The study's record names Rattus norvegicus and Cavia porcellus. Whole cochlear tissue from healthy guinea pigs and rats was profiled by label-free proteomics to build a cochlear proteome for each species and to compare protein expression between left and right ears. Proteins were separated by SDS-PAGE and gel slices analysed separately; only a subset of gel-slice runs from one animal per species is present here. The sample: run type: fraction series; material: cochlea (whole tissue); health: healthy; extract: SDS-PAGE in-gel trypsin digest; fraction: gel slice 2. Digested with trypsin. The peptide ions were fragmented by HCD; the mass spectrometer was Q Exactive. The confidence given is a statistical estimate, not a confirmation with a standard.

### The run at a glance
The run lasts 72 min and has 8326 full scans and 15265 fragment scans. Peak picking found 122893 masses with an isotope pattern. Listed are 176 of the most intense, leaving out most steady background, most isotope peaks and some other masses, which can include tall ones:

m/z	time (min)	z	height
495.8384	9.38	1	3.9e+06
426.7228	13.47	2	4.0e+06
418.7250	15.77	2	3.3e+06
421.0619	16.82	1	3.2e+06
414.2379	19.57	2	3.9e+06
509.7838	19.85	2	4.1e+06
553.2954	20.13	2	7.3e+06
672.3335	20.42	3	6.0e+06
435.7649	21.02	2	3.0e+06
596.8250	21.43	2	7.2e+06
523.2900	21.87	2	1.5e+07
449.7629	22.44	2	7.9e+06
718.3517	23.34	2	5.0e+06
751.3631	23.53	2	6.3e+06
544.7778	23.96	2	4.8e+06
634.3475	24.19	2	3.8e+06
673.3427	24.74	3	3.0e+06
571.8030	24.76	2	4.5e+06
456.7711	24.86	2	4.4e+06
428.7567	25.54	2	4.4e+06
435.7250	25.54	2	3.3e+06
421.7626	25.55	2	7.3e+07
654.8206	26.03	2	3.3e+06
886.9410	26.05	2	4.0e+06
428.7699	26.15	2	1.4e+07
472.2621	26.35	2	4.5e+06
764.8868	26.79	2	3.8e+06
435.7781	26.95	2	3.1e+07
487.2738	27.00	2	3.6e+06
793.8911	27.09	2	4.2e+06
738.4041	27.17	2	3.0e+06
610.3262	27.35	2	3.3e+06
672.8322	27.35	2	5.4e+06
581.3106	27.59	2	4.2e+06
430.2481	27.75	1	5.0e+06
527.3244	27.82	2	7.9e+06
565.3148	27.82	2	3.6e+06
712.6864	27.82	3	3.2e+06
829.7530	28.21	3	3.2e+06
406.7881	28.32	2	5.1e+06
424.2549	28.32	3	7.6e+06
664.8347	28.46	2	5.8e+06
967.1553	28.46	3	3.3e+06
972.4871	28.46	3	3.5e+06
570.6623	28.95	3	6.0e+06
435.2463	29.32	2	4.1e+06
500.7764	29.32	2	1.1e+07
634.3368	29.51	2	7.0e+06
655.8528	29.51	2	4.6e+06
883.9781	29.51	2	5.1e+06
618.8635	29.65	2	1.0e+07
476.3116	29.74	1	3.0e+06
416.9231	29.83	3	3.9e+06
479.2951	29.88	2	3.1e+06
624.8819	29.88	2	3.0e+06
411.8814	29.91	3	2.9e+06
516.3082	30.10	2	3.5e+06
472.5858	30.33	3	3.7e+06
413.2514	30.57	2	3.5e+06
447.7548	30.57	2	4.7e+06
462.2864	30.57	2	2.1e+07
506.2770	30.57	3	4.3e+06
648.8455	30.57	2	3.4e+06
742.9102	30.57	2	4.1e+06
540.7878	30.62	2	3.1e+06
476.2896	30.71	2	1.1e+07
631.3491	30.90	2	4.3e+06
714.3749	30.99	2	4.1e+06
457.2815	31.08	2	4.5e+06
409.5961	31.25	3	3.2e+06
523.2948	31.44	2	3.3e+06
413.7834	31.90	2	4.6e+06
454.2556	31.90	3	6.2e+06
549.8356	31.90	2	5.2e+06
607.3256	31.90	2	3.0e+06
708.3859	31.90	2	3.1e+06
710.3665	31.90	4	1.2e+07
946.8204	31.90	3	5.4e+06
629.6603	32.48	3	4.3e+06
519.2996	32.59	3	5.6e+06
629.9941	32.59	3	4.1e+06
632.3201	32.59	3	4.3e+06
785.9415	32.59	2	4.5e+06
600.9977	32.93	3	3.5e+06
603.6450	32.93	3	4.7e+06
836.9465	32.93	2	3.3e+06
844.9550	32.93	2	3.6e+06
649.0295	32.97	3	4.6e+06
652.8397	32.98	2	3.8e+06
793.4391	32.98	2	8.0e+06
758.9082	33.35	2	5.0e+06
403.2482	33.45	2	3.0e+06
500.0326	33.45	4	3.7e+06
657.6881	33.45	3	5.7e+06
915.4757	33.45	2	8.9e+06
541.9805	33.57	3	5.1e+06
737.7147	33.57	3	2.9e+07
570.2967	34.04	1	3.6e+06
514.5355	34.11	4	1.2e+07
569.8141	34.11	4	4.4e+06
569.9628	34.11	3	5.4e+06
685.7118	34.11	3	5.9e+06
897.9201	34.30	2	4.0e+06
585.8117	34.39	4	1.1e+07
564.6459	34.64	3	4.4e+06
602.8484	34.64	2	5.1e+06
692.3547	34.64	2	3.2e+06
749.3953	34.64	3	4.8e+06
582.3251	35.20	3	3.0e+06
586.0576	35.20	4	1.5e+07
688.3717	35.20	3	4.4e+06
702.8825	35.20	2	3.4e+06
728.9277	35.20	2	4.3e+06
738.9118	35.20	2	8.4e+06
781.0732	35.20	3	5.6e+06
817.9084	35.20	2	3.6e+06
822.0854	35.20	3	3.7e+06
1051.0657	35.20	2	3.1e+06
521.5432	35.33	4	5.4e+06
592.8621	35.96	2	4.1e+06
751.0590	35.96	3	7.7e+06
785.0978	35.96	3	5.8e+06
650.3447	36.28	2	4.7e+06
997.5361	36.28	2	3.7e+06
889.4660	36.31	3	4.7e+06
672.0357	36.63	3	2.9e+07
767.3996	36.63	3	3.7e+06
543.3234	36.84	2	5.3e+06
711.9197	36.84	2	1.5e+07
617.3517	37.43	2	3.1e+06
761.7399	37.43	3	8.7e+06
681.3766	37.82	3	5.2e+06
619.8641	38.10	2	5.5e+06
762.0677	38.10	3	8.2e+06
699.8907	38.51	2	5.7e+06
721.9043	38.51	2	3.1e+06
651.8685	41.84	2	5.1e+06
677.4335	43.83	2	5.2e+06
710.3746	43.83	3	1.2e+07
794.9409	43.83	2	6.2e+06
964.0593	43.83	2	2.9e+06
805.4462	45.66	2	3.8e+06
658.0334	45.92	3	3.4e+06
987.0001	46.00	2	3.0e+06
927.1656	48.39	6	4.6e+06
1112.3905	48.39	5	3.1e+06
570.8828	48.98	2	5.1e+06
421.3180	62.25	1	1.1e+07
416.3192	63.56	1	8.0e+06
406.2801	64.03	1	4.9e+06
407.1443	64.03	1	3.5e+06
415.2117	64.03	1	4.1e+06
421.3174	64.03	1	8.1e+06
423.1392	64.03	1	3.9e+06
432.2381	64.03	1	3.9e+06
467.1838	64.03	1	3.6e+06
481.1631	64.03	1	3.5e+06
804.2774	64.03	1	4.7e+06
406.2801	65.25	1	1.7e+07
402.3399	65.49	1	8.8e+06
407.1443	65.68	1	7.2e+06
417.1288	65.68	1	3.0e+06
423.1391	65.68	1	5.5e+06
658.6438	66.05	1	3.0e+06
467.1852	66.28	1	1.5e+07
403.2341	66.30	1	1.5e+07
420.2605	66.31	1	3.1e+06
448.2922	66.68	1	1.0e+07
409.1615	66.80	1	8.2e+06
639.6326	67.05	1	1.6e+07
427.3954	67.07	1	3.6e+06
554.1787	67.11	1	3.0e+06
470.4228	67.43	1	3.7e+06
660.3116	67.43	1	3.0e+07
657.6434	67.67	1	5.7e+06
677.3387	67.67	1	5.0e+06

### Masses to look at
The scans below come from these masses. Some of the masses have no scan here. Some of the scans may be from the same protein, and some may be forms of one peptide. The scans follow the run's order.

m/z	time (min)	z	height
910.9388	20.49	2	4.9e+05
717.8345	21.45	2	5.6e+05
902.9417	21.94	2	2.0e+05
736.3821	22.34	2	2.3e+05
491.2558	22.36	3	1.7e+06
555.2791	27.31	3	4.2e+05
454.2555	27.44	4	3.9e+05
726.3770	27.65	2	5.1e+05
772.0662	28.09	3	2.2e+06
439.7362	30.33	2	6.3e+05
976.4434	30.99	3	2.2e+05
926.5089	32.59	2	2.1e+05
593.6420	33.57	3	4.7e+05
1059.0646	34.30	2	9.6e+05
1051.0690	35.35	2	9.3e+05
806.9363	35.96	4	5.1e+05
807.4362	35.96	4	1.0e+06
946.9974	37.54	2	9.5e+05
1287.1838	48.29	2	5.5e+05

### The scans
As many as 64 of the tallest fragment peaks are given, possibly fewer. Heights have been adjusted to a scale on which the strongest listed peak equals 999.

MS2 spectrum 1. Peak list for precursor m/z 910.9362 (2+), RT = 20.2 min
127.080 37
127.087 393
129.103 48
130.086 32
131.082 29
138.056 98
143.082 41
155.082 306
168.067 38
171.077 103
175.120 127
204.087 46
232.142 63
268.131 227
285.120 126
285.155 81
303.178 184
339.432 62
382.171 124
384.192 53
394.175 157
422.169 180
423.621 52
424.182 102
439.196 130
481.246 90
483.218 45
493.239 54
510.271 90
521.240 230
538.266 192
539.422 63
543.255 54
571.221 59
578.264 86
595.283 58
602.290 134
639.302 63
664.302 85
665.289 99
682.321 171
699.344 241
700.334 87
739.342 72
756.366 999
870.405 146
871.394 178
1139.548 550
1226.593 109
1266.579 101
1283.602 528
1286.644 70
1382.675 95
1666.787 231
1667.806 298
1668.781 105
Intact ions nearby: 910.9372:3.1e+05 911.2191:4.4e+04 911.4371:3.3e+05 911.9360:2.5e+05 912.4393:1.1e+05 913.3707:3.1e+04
Call: GPP(ox)GNVGSP(ox)GVNGPP(ox)GEAGR [leaning, 70%]
Peaks accounted for: {"a2+": 127.09, "int(P(ox)G-CO)": 143.08, "b2+": 155.08, "int(P(ox)G)": 171.08, "y1+": 175.12, "y2+": 232.14, "b3+": 268.13, "int(P(ox)GN)": 285.12, "y3+": 303.18, "int(PP(ox)GN)": 382.17, "int(P(ox)GNV)": 384.19, "b5-NH3+": 422.17, "b5+": 439.20, "int(PP(ox)GNV)": 481.25, "a6+": 510.27, "b6-NH3+": 521.24, "b6+": 538.27, "b7-NH3+": 578.26, "b7+": 595.28, "y6+": 602.29, "b8-H2O+": 664.30, "b8-NH3+": 665.29, "b8+": 682.32, "y7+": 699.34, "y8-NH3+": 739.34, "y8+": 756.37, "y9+": 870.41, "y12+": 1139.55, "y13+": 1226.59, "y14-NH3+": 1266.58, "y14+": 1283.60, "y15+": 1382.68, "y18+": 1666.79}

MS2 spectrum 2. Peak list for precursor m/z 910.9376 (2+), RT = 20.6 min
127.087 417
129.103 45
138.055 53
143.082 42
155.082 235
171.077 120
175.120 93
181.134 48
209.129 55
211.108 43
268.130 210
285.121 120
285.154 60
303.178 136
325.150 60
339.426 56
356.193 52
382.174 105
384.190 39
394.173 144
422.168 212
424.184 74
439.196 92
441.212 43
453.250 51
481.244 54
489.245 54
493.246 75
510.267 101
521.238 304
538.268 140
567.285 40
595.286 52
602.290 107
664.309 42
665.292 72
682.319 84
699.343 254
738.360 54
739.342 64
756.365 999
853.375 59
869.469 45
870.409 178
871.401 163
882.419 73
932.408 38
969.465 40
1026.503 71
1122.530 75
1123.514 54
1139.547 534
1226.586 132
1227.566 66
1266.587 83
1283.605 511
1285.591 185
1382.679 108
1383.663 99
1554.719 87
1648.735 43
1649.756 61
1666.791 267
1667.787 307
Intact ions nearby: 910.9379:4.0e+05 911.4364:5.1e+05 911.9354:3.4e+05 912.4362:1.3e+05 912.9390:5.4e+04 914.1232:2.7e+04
Call: GPP(ox)GNVGSP(ox)GVNGPP(ox)GEAGR [fairly confident, 90%]
Peaks accounted for: {"a2+": 127.09, "int(P(ox)G-CO)": 143.08, "b2+": 155.08, "int(P(ox)G)": 171.08, "y1+": 175.12, "int(PP(ox))": 211.11, "b3+": 268.13, "int(P(ox)GN)": 285.12, "y3+": 303.18, "b4+": 325.15, "int(PP(ox)GN)": 382.17, "int(P(ox)GNV)": 384.19, "b5-NH3+": 422.17, "b5+": 439.20, "int(P(ox)GNVG)": 441.21, "int(PP(ox)GNV)": 481.24, "y5+": 489.25, "a6+": 510.27, "b6-NH3+": 521.24, "b6+": 538.27, "b7+": 595.29, "y6+": 602.29, "b8-H2O+": 664.31, "b8-NH3+": 665.29, "b8+": 682.32, "y7+": 699.34, "y8-H2O+": 738.36, "y8-NH3+": 739.34, "y8+": 756.37, "y9-NH3+": 853.38, "y9+": 870.41, "y19++": 882.42, "y10+": 969.47, "y11+": 1026.50, "b13+": 1122.53, "y12+": 1139.55, "y13+": 1226.59, "y14-NH3+": 1266.59, "y14+": 1283.61, "y15+": 1382.68, "y18-NH3+": 1649.76, "y18+": 1666.79, "y18+ 13C": 1667.79}

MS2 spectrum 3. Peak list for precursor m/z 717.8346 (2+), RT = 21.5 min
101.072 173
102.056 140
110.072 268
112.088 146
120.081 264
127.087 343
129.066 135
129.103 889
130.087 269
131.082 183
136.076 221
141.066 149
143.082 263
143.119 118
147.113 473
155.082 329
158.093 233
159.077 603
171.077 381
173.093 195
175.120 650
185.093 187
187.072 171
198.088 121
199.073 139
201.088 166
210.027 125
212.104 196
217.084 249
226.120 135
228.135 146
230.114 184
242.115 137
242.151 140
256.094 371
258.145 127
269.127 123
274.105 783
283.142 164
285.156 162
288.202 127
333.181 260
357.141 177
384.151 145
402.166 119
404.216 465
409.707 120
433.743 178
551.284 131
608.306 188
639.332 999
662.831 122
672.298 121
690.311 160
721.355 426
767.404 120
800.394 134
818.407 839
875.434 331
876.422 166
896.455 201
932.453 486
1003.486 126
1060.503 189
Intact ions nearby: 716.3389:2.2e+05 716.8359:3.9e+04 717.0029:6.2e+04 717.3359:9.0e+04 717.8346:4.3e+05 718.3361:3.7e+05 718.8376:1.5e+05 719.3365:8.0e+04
Call: TGDTGAGGPP(ox)GFAGEK [fairly confident, 90%]
Peaks accounted for: {"int(GA-CO)": 101.07, "imm. E": 102.06, "imm. F": 120.08, "int(GP-CO)": 127.09, "int(GA)": 129.07, "y1-H2O+": 129.10, "y1-NH3+": 130.09, "a2+": 131.08, "b2-H2O+": 141.07, "int(P(ox)G-CO)": 143.08, "y1+": 147.11, "int(GP)": 155.08, "b2+": 159.08, "int(P(ox)G)": 171.08, "int(GE)": 187.07, "int(DT-H2O)": 199.07, "int(GGP)": 212.10, "int(DT)": 217.08, "int(TGA)": 230.11, "b3-H2O+": 256.09, "y2-H2O+": 258.15, "b3+": 274.11, "int(AGGP)": 283.14, "y3+": 333.18, "b4-H2O+": 357.14, "y4+": 404.22, "y8++": 409.71, "y5+": 551.28, "y6+": 608.31, "y7+": 721.36, "y8-H2O+": 800.39, "y8+": 818.41, "y9+": 875.43, "y10+": 932.45, "y11+": 1003.49, "y12+": 1060.50}

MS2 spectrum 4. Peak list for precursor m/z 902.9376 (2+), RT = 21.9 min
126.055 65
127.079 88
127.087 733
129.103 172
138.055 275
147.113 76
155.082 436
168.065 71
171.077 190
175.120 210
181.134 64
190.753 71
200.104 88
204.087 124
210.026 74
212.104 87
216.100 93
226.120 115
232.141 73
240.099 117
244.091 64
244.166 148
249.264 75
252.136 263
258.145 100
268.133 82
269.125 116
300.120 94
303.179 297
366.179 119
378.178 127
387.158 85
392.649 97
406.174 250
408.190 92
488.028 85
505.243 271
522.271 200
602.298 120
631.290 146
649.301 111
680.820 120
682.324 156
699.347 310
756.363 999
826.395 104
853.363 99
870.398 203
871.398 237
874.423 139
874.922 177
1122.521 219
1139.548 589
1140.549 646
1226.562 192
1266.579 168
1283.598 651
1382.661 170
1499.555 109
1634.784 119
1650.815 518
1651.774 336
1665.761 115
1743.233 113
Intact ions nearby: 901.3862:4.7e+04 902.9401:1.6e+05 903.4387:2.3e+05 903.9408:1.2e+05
Relative to scan 2, the neutral mass is about 16.00 Da lighter. Recurring here: scan 2's y6+, y7+, y8+, y9+, y12+, y13+, y14+ and y15+. Shifted by that mass, divided by the ion's charge: that scan's b3+ to 252.14, b6+ to 522.27, y18+ to 1650.82, y19++ to 874.42.
Call: GPPGNVGSP(ox)GVNGPP(ox)GEAGR [leaning, 70%]
Peaks accounted for: {"a2+": 127.09, "b2+": 155.08, "int(P(ox)G)": 171.08, "y1+": 175.12, "y2+": 232.14, "b3+": 252.14, "int(PGN)": 269.13, "int(P(ox)GE)": 300.12, "y3+": 303.18, "int(PPGN)": 366.18, "b5-NH3+": 406.17, "b6-NH3+": 505.24, "b6+": 522.27, "y6+": 602.30, "b8-NH3+": 649.30, "y7-NH3+": 682.32, "y7+": 699.35, "y8+": 756.36, "y9+": 870.40, "y19++": 874.42, "y19++ 13C": 874.92, "y12-NH3+": 1122.52, "y12+": 1139.55, "y12+ 13C": 1140.55, "y13+": 1226.56, "y14-NH3+": 1266.58, "y14+": 1283.60, "y15+": 1382.66, "y18+": 1650.82}

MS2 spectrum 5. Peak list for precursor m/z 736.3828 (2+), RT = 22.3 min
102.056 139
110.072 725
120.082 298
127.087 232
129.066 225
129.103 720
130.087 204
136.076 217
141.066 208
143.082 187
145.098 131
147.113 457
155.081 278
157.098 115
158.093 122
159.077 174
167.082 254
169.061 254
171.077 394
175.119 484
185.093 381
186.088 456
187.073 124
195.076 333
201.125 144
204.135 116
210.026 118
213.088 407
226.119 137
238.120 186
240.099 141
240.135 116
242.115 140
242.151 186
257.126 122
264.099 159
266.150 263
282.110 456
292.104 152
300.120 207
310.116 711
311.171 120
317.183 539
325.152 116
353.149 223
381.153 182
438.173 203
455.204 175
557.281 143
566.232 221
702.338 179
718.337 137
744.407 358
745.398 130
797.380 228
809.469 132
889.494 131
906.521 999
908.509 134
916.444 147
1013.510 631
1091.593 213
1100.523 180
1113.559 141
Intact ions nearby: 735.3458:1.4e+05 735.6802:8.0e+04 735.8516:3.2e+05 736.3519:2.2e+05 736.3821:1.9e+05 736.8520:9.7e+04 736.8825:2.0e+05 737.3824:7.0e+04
Call: DGHAGQPGPVGPAGVR [fairly confident, 90%]
Peaks accounted for: {"imm. H": 110.07, "y1-NH3+": 158.09, "y1+": 175.12, "int(GPA)": 226.12, "int(AGQ)": 257.13, "b3-H2O+": 292.10, "b3+": 310.12, "int(GPVG)": 311.17, "b4+": 381.15, "b5+": 438.17, "b6+": 566.23, "y9+": 809.47, "y10-NH3+": 889.49, "y10+": 906.52, "b10+": 916.44, "y12+": 1091.59}

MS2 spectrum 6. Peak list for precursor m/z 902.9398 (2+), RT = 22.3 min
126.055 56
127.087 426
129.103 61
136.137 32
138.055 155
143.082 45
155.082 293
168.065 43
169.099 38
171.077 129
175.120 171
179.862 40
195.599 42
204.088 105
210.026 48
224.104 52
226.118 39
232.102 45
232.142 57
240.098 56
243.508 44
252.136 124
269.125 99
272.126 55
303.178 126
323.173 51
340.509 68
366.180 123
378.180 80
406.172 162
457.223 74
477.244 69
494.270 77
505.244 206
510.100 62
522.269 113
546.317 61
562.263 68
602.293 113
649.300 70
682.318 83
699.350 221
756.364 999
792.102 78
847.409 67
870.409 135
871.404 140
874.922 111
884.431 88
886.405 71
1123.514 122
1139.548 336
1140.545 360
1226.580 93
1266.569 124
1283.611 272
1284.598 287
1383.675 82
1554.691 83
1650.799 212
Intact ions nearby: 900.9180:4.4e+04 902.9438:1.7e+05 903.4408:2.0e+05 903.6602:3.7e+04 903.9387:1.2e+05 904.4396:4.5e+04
Compared with scan 2, the neutral mass is about 16.00 Da lighter. The peaks in common include that scan's y3+, y6+, y7+, y8+, y9+, y12+, y13+ and y14+. Moved by the same mass: scan 2's b3+ to 252.14, b6+ to 522.27, y18+ to 1650.80.
Call: GPPGNVGSP(ox)GVNGPP(ox)GEAGR [leaning, 70%]
Peaks accounted for: {"a2+": 127.09, "int(P(ox)G-CO)": 143.08, "b2+": 155.08, "int(P(ox)G)": 171.08, "y1+": 175.12, "y2+": 232.14, "b3+": 252.14, "int(PGN)": 269.13, "y3+": 303.18, "int(PPGN)": 366.18, "b5-NH3+": 406.17, "b6-NH3+": 505.24, "b6+": 522.27, "b7-NH3+": 562.26, "y6+": 602.29, "b8-NH3+": 649.30, "y7-NH3+": 682.32, "y7+": 699.35, "y8+": 756.36, "y9+": 870.41, "y9+ 13C": 871.40, "y12+": 1139.55, "y12+ 13C": 1140.55, "y13+": 1226.58, "y14-NH3+": 1266.57, "y14+": 1283.61, "y18+": 1650.80}

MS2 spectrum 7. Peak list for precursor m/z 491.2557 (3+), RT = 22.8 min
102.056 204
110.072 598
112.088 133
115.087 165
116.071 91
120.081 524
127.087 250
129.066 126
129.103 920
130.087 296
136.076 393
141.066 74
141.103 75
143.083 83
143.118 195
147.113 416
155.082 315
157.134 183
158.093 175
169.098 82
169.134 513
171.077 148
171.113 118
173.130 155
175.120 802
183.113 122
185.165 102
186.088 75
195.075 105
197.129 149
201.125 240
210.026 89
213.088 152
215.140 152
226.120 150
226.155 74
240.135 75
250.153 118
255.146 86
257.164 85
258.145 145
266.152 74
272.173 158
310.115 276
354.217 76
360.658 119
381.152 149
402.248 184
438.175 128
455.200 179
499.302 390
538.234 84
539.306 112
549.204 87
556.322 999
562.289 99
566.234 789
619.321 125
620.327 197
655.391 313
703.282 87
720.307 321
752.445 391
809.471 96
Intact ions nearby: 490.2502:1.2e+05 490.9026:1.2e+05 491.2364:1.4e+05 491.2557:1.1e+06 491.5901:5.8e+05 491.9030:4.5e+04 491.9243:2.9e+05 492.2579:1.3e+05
The same neutral mass as scan 5, in a different charge state and at about the same time. The peaks in common include scan 5's b3+, b4+, b5+, b6+, y1+ and y9+.
Call: DGHAGQPGPVGPAGVR [confident, 99%]
Peaks accounted for: {"imm. H": 110.07, "imm. R-NH3": 112.09, "int(PG-CO)": 127.09, "int(AG)": 129.07, "int(PA-CO)": 141.10, "int(PG)": 155.08, "y1-NH3+": 158.09, "int(PA)": 169.10, "int(PV-CO)": 169.13, "y1+": 175.12, "int(GQ)": 186.09, "int(PV)": 197.13, "int(QP)": 226.12, "y5++": 250.15, "y2-NH3+": 257.16, "b3+": 310.12, "b8++": 360.66, "b4+": 381.15, "y4+": 402.25, "b5+": 438.18, "y5+": 499.30, "b6-NH3+": 549.20, "y6+": 556.32, "b6+": 566.23, "y7+": 655.39, "b8-NH3+": 703.28, "b8+": 720.31, "y8+": 752.45, "y9+": 809.47}

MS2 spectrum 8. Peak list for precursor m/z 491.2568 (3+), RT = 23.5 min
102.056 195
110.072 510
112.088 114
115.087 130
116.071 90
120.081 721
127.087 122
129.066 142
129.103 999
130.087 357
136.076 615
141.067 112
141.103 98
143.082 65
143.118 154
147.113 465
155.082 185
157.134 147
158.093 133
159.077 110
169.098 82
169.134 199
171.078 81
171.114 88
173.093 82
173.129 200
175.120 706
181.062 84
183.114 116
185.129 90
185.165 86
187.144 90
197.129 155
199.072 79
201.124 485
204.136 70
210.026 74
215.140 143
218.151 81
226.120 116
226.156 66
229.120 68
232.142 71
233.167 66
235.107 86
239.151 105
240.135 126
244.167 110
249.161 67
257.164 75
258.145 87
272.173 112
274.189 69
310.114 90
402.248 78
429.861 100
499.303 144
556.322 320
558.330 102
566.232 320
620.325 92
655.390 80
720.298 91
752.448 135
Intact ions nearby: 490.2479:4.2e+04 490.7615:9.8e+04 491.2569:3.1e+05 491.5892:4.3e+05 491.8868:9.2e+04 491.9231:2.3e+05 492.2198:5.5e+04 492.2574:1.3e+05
Same neutral mass as scan 5, in a different charge state. Shared peaks include scan 5's b3+, b6+ and y1+.
Call: DGHAGQPGPVGPAGVR [confident, 99%]
Peaks accounted for: {"imm. H": 110.07, "imm. R-NH3": 112.09, "y1-NH3+": 158.09, "y1+": 175.12, "int(GPA)": 226.12, "y2-NH3+": 257.16, "y2+": 274.19, "b3+": 310.11, "y4+": 402.25, "y5+": 499.30, "y6+": 556.32, "b6+": 566.23, "y7+": 655.39, "b8+": 720.30, "y8+": 752.45}

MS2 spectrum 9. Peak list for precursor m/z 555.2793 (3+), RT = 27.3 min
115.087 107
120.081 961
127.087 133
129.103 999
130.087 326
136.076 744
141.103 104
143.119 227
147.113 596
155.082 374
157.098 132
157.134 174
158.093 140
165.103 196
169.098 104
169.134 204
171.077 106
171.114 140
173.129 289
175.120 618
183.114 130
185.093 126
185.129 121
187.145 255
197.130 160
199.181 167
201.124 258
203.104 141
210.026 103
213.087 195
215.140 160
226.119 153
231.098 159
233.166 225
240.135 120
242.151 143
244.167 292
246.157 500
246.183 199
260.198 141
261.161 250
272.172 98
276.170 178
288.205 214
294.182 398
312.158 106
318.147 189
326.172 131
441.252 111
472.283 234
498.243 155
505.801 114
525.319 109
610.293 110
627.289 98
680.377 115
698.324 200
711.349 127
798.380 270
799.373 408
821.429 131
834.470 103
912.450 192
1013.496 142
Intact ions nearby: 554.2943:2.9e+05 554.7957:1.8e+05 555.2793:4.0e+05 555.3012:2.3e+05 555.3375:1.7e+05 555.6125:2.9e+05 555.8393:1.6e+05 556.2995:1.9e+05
Call: VAPGYYTLTAEHDAR [confident, 99%]
Peaks accounted for: {"imm. Y": 136.08, "a2+": 143.12, "y1-NH3+": 158.09, "b2+": 171.11, "y1+": 175.12, "int(APG)": 226.12, "y2+": 246.16, "int(PGY)": 318.15, "y4+": 498.24, "y5+": 627.29, "y6+": 698.32, "y7+": 799.37, "y8+": 912.45, "y9+": 1013.50}

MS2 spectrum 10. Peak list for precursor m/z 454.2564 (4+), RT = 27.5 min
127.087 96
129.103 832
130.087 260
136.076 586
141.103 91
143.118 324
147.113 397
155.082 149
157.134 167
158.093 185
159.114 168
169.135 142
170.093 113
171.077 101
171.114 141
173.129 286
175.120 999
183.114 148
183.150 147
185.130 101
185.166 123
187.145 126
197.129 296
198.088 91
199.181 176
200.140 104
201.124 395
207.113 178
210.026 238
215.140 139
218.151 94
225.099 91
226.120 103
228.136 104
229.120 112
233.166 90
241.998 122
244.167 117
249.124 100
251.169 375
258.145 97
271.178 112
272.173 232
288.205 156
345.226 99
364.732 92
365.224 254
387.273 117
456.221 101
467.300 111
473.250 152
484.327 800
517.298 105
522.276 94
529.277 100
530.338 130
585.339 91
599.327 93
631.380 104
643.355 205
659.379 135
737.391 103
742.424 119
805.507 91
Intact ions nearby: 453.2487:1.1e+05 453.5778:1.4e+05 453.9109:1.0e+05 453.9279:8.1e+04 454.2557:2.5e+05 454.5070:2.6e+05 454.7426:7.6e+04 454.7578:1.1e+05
Call: FSVSHSHQVAHIPVIR [fairly confident, 90%]
Peaks accounted for: {"y1-NH3+": 158.09, "y1+": 175.12, "a2+": 207.11, "y2-NH3+": 271.18, "y2+": 288.21, "y3+": 387.27, "y4-NH3+": 467.30, "y4+": 484.33, "y7+": 805.51}

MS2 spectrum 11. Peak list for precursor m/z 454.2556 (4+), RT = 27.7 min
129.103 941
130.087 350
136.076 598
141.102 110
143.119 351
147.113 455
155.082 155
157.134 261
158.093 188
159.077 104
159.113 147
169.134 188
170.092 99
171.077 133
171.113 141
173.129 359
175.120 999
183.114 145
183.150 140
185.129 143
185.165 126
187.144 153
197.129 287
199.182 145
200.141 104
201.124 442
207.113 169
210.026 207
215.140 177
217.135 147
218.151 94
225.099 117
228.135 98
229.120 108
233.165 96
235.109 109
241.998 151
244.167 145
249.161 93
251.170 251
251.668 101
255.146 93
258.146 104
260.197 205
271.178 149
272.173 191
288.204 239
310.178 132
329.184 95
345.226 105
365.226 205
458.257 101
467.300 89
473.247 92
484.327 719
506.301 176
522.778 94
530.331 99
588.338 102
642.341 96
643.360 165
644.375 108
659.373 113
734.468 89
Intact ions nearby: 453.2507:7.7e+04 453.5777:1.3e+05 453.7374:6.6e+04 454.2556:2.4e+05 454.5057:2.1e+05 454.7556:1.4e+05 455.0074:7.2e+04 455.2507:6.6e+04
Same precursor as scan 10 and at about the same time. Recurring here: scan 10's y1+, y2+ and y4+.
Call: FSVSHSHQVAHIPVIR [fairly confident, 90%]
Peaks accounted for: {"y1-NH3+": 158.09, "y1+": 175.12, "a2+": 207.11, "b2+": 235.11, "y2-NH3+": 271.18, "y2+": 288.20, "y4-NH3+": 467.30, "y4+": 484.33, "y6+": 734.47}

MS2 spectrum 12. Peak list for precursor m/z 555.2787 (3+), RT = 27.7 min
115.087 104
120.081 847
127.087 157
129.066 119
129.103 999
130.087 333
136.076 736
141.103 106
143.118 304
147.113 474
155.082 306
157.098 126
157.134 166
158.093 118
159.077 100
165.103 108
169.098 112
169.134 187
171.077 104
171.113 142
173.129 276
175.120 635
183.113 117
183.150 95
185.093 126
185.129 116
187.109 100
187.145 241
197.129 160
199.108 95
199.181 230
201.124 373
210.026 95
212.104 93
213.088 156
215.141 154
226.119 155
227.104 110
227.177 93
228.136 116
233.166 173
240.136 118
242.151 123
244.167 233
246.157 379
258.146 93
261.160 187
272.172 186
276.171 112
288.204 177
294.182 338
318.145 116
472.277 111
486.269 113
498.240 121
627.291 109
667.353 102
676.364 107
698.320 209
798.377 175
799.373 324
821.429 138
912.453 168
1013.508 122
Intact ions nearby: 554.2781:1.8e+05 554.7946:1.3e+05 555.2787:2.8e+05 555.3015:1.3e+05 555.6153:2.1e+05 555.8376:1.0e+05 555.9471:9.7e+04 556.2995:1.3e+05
The same precursor as scan 9 and at about the same time. Shared peaks include scan 9's y1+, y2+, y4+, y5+, y6+, y7+, y8+ and y9+.
Call: VAPGYYTLTAEHDAR [confident, 99%]
Peaks accounted for: {"imm. Y": 136.08, "a2+": 143.12, "y1-NH3+": 158.09, "b2+": 171.11, "y1+": 175.12, "int(APG)": 226.12, "y2+": 246.16, "int(PGY)": 318.15, "y4+": 498.24, "y5+": 627.29, "y6+": 698.32, "y7+": 799.37, "y8+": 912.45, "y9+": 1013.51}

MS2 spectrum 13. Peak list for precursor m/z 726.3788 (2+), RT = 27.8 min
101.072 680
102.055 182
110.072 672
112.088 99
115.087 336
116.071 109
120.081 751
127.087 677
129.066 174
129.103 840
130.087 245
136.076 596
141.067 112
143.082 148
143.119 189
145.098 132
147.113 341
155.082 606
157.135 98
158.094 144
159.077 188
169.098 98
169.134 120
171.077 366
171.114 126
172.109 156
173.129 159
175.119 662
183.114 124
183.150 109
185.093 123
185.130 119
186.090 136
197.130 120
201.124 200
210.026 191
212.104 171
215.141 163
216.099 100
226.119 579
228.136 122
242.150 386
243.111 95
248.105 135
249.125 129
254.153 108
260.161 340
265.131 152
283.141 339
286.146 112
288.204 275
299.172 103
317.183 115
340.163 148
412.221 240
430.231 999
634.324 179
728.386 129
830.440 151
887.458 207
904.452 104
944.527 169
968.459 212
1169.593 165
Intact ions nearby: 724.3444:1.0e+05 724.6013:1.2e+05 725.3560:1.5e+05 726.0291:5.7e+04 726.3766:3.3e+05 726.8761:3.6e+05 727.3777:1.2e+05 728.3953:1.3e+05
Call: unidentified

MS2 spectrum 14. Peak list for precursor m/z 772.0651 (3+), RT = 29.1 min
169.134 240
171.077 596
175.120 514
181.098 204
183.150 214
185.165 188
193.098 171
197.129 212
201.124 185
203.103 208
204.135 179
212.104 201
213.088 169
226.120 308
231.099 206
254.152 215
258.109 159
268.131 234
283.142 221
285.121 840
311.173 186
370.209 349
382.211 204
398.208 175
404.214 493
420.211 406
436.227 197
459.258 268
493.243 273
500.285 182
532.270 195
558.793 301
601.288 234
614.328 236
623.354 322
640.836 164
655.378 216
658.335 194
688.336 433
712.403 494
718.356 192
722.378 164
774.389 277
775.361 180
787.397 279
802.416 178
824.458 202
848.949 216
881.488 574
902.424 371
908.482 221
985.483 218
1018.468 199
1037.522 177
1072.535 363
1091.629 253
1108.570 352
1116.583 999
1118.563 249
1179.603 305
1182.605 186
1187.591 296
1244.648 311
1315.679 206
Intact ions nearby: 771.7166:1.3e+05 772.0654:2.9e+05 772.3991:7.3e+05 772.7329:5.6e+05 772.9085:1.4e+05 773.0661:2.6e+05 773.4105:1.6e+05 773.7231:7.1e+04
Call: GYP(ox)GNIGPVGAAGAP(ox)GPHGPVGPTGK [doubtful, 35%]
Peaks accounted for: {"a2+": 193.10, "y2+": 204.14, "int(GPV)": 254.15, "int(P(ox)GP)": 268.13, "int(P(ox)GN)": 285.12, "int(GPVG)": 311.17, "int(NIGP)": 382.21, "int(P(ox)GNI)": 398.21, "y5+": 459.26, "y12++": 558.79, "y7+": 655.38, "y15++": 658.34, "y8+": 712.40, "y17++": 722.38, "y20++": 848.95, "y12+": 1116.58, "y14+": 1244.65, "y15+": 1315.68}

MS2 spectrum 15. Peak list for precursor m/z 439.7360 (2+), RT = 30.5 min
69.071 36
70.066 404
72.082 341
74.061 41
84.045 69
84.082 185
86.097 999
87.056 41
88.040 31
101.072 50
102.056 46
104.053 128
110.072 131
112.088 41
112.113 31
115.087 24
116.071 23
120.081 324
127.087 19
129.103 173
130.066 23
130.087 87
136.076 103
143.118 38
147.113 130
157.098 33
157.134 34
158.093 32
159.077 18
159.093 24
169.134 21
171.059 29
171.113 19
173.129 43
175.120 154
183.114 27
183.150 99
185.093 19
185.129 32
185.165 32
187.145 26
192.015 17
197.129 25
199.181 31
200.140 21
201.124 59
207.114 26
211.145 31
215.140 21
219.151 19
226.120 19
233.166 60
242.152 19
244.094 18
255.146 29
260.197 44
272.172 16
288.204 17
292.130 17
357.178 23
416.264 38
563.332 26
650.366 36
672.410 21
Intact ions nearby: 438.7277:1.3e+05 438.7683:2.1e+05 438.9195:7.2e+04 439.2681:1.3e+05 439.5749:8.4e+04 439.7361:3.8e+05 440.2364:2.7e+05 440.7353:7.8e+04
Call: MPAYQIR [doubtful, 25%]
Peaks accounted for: {"imm. P": 70.07, "imm. Q-NH3": 84.05, "imm. L/I": 86.10, "imm. Q": 101.07, "imm. M": 104.05, "imm. R-NH3": 112.09, "imm. Y": 136.08, "y1-NH3+": 158.09, "y1+": 175.12, "y2+": 288.20, "y3+": 416.26, "y5+": 650.37}

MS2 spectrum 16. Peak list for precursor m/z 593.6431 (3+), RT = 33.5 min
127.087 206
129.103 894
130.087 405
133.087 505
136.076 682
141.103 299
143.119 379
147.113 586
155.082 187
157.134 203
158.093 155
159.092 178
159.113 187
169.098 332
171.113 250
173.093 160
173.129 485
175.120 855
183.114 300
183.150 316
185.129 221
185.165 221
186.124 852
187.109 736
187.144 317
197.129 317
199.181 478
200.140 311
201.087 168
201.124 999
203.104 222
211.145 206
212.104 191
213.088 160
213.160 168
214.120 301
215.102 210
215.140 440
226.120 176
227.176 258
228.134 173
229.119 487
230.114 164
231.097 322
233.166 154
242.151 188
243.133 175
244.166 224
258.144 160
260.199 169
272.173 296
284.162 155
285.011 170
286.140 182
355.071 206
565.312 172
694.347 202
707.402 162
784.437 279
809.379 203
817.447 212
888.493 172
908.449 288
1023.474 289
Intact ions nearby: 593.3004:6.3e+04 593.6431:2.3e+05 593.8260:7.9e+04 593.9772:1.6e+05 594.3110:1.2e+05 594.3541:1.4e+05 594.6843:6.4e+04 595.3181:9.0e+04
Call: NVISLTQDVDEFRDK [confident, 99%]
Peaks accounted for: {"y1-H2O+": 129.10, "y1-NH3+": 130.09, "y1+": 147.11, "a2+": 186.12, "b2+": 214.12, "y4+": 565.31, "y5+": 694.35, "y6+": 809.38, "y7+": 908.45, "y8+": 1023.47}

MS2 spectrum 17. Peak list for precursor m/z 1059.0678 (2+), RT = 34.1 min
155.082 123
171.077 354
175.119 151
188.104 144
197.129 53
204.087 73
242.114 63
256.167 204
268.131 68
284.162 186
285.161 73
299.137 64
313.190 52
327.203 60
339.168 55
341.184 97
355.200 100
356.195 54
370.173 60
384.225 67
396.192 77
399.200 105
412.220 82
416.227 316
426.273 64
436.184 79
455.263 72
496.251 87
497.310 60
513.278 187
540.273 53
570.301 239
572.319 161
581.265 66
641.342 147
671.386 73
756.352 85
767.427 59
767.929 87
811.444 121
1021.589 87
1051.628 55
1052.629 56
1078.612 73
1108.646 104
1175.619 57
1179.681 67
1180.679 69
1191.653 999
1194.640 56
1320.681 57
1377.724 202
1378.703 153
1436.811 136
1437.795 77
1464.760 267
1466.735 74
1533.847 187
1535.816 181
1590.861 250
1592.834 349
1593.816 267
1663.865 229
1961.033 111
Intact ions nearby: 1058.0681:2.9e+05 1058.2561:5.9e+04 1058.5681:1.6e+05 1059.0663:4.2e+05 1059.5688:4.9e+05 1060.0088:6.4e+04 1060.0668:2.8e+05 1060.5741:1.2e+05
Call: GLP(ox)GIAGASGEP(ox)GPLGLAGPP(ox)GAR [leaning, 70%]
Peaks accounted for: {"int(GP)": 155.08, "int(P(ox)G)": 171.08, "y1+": 175.12, "int(P(ox)GA)": 242.11, "a3+": 256.17, "int(P(ox)GP)": 268.13, "b3+": 284.16, "a4+": 313.19, "int(AGPP(ox))": 339.17, "b4+": 341.18, "int(P(ox)GIA)": 355.20, "y4-NH3+": 399.20, "int(P(ox)GIAG)": 412.22, "y4+": 416.23, "y5-NH3+": 496.25, "y5+": 513.28, "y6+": 570.30, "y7+": 641.34, "y9+": 811.44, "y11+": 1021.59, "y12+": 1078.61, "y13+": 1191.65, "y14+": 1320.68, "y15+": 1377.72, "y16+": 1464.76, "y17+": 1535.82, "y18+": 1592.83, "y19+": 1663.87}

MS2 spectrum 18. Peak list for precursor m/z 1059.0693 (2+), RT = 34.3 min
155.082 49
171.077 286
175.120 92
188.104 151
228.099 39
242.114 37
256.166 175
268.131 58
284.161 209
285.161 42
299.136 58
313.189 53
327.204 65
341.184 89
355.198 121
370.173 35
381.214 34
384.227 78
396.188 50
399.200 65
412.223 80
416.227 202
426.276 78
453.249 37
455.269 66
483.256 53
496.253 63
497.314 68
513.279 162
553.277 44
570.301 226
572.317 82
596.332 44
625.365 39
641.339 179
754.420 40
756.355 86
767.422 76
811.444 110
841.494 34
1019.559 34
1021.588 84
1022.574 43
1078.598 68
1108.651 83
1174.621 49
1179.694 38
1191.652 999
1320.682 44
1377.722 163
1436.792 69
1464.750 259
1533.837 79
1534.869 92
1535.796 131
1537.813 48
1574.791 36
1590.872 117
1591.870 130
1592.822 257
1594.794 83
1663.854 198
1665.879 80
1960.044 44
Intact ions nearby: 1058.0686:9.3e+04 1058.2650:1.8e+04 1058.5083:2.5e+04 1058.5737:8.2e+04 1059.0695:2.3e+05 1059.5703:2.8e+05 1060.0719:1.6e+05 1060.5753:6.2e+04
Call: GLP(ox)GIAGASGEP(ox)GPLGLAGPP(ox)GAR [leaning, 70%]
Peaks accounted for: {"int(GP)": 155.08, "int(P(ox)G)": 171.08, "y1+": 175.12, "int(P(ox)GA)": 242.11, "a3+": 256.17, "int(P(ox)GP)": 268.13, "b3+": 284.16, "a4+": 313.19, "b4+": 341.18, "int(P(ox)GIA)": 355.20, "int(P(ox)GPL)": 381.21, "y4-NH3+": 399.20, "int(P(ox)GIAG)": 412.22, "y4+": 416.23, "int(P(ox)GIAGA)": 483.26, "y5-NH3+": 496.25, "y5+": 513.28, "y6-NH3+": 553.28, "y6+": 570.30, "y13++": 596.33, "y7+": 641.34, "y8+": 754.42, "y9+": 811.44, "y11+": 1021.59, "y12+": 1078.60, "y13-NH3+": 1174.62, "y13+": 1191.65, "y14+": 1320.68, "y15+": 1377.72, "y16+": 1464.75, "y17+": 1535.80, "y18-H2O+": 1574.79, "y18+": 1592.82, "y19+": 1663.85}

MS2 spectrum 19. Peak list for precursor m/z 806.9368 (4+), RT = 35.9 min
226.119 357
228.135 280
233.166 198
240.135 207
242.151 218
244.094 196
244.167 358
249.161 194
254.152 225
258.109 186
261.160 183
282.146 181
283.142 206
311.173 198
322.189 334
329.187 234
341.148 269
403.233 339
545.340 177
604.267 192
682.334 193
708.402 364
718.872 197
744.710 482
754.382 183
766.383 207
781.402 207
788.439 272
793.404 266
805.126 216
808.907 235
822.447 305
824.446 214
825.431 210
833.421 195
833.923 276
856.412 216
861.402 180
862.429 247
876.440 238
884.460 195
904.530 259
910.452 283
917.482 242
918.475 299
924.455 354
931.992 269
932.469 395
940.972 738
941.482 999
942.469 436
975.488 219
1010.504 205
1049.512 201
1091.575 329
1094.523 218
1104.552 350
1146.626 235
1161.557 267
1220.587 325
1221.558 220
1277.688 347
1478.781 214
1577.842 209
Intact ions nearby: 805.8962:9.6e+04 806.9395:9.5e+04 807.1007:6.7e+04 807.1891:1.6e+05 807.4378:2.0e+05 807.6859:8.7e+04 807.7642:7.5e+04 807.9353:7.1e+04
Call: ITNNVQRPGFATHAASTNPTELVPYGLSLR [fairly confident, 90%]
Peaks accounted for: {"b3-H2O+": 311.17, "b3+": 329.19, "y7++": 403.23, "y5+": 545.34, "y6+": 708.40, "b13++": 718.87, "b14++": 754.38, "b15-NH3++": 781.40, "y7-NH3+": 788.44, "b16++": 833.42, "b16++ 13C": 833.92, "y8+": 904.53, "b18-NH3++": 932.47, "b18++": 940.97, "b18++ 13C": 941.48, "b21++": 1104.55}

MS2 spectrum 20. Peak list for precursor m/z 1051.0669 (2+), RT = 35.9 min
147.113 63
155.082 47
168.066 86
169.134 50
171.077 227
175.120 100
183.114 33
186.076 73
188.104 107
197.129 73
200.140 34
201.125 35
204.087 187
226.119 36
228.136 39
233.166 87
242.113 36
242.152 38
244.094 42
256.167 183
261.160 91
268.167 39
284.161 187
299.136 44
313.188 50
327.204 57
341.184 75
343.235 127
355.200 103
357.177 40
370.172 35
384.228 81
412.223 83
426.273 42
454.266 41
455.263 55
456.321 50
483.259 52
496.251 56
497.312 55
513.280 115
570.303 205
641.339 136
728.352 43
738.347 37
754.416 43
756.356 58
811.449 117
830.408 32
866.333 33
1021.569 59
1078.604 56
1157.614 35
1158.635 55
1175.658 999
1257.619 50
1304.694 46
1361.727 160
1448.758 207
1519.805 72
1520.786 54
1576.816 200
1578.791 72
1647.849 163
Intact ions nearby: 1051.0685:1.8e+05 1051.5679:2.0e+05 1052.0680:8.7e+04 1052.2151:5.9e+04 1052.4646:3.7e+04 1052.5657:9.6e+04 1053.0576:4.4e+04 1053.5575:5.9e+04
Call: GLP(ox)GIAGASGEPGPLGLAGPP(ox)GAR [leaning, 65%]
Peaks accounted for: {"int(PG)": 155.08, "int(P(ox)G)": 171.08, "y1+": 175.12, "int(AGP)": 226.12, "int(P(ox)GA)": 242.11, "int(GIA)": 242.15, "a3+": 256.17, "int(GPL)": 268.17, "b3+": 284.16, "a4+": 313.19, "b4+": 341.18, "int(P(ox)GIA)": 355.20, "int(P(ox)GIAG)": 412.22, "a5+": 426.27, "b5+": 454.27, "int(P(ox)GIAGA)": 483.26, "y5-NH3+": 496.25, "y5+": 513.28, "y6+": 570.30, "y7+": 641.34, "y8+": 754.42, "y9+": 811.45, "y12+": 1078.60, "y13-NH3+": 1158.64, "y13+": 1175.66, "y14+": 1304.69, "y15+": 1361.73, "y16+": 1448.76, "y17+": 1519.81, "y18+": 1576.82, "y19+": 1647.85}

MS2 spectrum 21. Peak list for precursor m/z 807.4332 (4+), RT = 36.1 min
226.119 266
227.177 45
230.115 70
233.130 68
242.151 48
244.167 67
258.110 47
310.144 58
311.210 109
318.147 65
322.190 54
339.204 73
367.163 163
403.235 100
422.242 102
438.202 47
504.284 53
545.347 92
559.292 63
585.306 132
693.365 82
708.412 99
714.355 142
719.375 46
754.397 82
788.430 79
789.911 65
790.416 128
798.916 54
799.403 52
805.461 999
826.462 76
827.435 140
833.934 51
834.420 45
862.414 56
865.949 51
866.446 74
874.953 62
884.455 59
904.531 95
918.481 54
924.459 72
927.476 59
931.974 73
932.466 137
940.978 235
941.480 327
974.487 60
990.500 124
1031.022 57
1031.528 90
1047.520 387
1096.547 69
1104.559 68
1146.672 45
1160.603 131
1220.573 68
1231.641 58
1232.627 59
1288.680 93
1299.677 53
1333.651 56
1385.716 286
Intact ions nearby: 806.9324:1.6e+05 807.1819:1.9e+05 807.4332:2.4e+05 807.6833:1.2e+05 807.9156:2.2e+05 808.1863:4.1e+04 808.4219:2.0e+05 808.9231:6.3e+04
Call: ITNNVQRPGFATHAASTNPTELVPYGLSLR picked at isotope +2 [leaning, 70%]; or ITN(deam)NVQRPGFATHAASTNPTELVPYGLSLR picked at isotope +1 [doubtful, 5%]; or ITNN(deam)VQRPGFATHAASTNPTELVPYGLSLR picked at isotope +1 [doubtful, 5%]
The extra dalton could be deamidation or an isotope peak.
Fragments explained for the first candidate: {"int(AAS)": 230.12, "int(PYG)": 318.15, "y7++": 403.24, "y5+": 545.35, "y6+": 708.41, "b14++": 754.40, "y7-NH3+": 788.43, "b15++": 789.91, "b15++ 13C": 790.42, "y7+": 805.46, "b7+": 826.46, "b17-H2O++": 874.95, "y8+": 904.53, "b18-H2O++": 931.97, "b18-NH3++": 932.47, "b18++": 940.98, "b18++ 13C": 941.48, "b20-H2O++": 1031.02, "b20-NH3++": 1031.53, "b21++": 1104.56, "y10+": 1146.67, "b12+": 1299.68}

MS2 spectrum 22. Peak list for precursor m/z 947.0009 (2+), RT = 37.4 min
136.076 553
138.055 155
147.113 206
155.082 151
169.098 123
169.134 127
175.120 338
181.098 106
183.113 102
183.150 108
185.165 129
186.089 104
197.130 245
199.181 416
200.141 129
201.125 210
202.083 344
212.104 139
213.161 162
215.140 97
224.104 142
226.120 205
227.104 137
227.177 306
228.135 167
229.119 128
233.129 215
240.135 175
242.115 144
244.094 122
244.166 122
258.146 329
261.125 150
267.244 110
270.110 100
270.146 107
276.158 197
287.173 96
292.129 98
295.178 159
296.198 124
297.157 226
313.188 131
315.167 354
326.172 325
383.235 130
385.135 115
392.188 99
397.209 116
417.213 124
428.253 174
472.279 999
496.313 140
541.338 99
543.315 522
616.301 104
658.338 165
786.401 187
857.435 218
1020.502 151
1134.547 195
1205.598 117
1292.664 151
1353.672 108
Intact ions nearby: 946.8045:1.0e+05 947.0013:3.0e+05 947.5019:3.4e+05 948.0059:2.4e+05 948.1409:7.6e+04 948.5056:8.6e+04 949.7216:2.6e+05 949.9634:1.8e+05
Call: LLSNLFANYAGADAPVEK [confident, 99%]
Peaks accounted for: {"imm. Y": 136.08, "y1+": 147.11, "int(AP)": 169.10, "int(PV-CO)": 169.13, "int(LS-H2O)": 183.11, "int(AN)": 186.09, "int(PV)": 197.13, "a2+": 199.18, "int(NL-CO)": 200.14, "int(LS)": 201.13, "int(SN)": 202.08, "b2+": 227.18, "int(NL)": 228.14, "int(VE)": 229.12, "int(GAD)": 244.09, "y2-H2O+": 258.15, "y2+": 276.16, "int(YAG)": 292.13, "b3-H2O+": 296.20, "int(LSN-H2O)": 297.16, "int(LSN)": 315.17, "int(PVE)": 326.17, "int(APVE)": 397.21, "b4+": 428.25, "y4+": 472.28, "b5+": 541.34, "y5+": 543.32, "y6+": 658.34, "y8+": 786.40, "y9+": 857.44, "y10+": 1020.50, "y11+": 1134.55, "y12+": 1205.60}

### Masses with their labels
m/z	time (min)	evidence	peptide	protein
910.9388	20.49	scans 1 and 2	GPP(ox)GNVGSP(ox)GVNGPP(ox)GEAGR	COL1A2
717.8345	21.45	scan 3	TGDTGAGGPP(ox)GFAGEK	COL1A2
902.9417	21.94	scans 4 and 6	GPPGNVGSP(ox)GVNGPP(ox)GEAGR (uncertain)	COL1A2, if the peptide is right
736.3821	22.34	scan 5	DGHAGQPGPVGPAGVR	COL1A2
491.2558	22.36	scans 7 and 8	DGHAGQPGPVGPAGVR	COL1A2
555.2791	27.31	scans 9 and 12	VAPGYYTLTAEHDAR	ITGB4
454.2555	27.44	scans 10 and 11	FSVSHSHQVAHIPVIR	ITGB4
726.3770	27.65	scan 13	unknown	-
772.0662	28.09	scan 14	GYP(ox)GNIGPVGAAGAP(ox)GPHGPVGPTGK (only a guess)	COL1A2, if the peptide is right
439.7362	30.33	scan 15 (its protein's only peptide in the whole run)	MPAYQIR (only a guess)	CREM, if the peptide is right (rests on one peptide)
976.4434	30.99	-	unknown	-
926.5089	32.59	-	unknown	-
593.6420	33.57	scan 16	NVISLTQDVDEFRDK	ITGB4
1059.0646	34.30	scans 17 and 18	GLP(ox)GIAGASGEP(ox)GPLGLAGPP(ox)GAR (uncertain)	COL1A2, if the peptide is right
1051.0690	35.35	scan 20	GLP(ox)GIAGASGEPGPLGLAGPP(ox)GAR (uncertain)	COL1A2, if the peptide is right
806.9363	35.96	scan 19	ITNNVQRPGFATHAASTNPTELVPYGLSLR	ITGB4
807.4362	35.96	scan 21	ITNNVQRPGFATHAASTNPTELVPYGLSLR picked at isotope +2 (uncertain)	ITGB4
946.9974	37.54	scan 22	LLSNLFANYAGADAPVEK	MYH7
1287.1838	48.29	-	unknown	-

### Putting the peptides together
- Scans 2, 3, 5, 7 and 8: 3 peptides of Collagen type I alpha 2 chain (COL1A2, H0VHD0, Cavia porcellus). These scans cover residues 772-787, 848-867 and 986-1001 of its 1287 residues. Scans 1, 4, 6, 14, 17, 18 and 20 may belong here too.
- Scans 9, 10, 11, 12, 16, 19 and 21: 4 peptides of Integrin beta (ITGB4, A0A286XLM1, Cavia porcellus). These scans cover residues 205-219, 792-821, 914-928 and 997-1012 of its 1815 residues.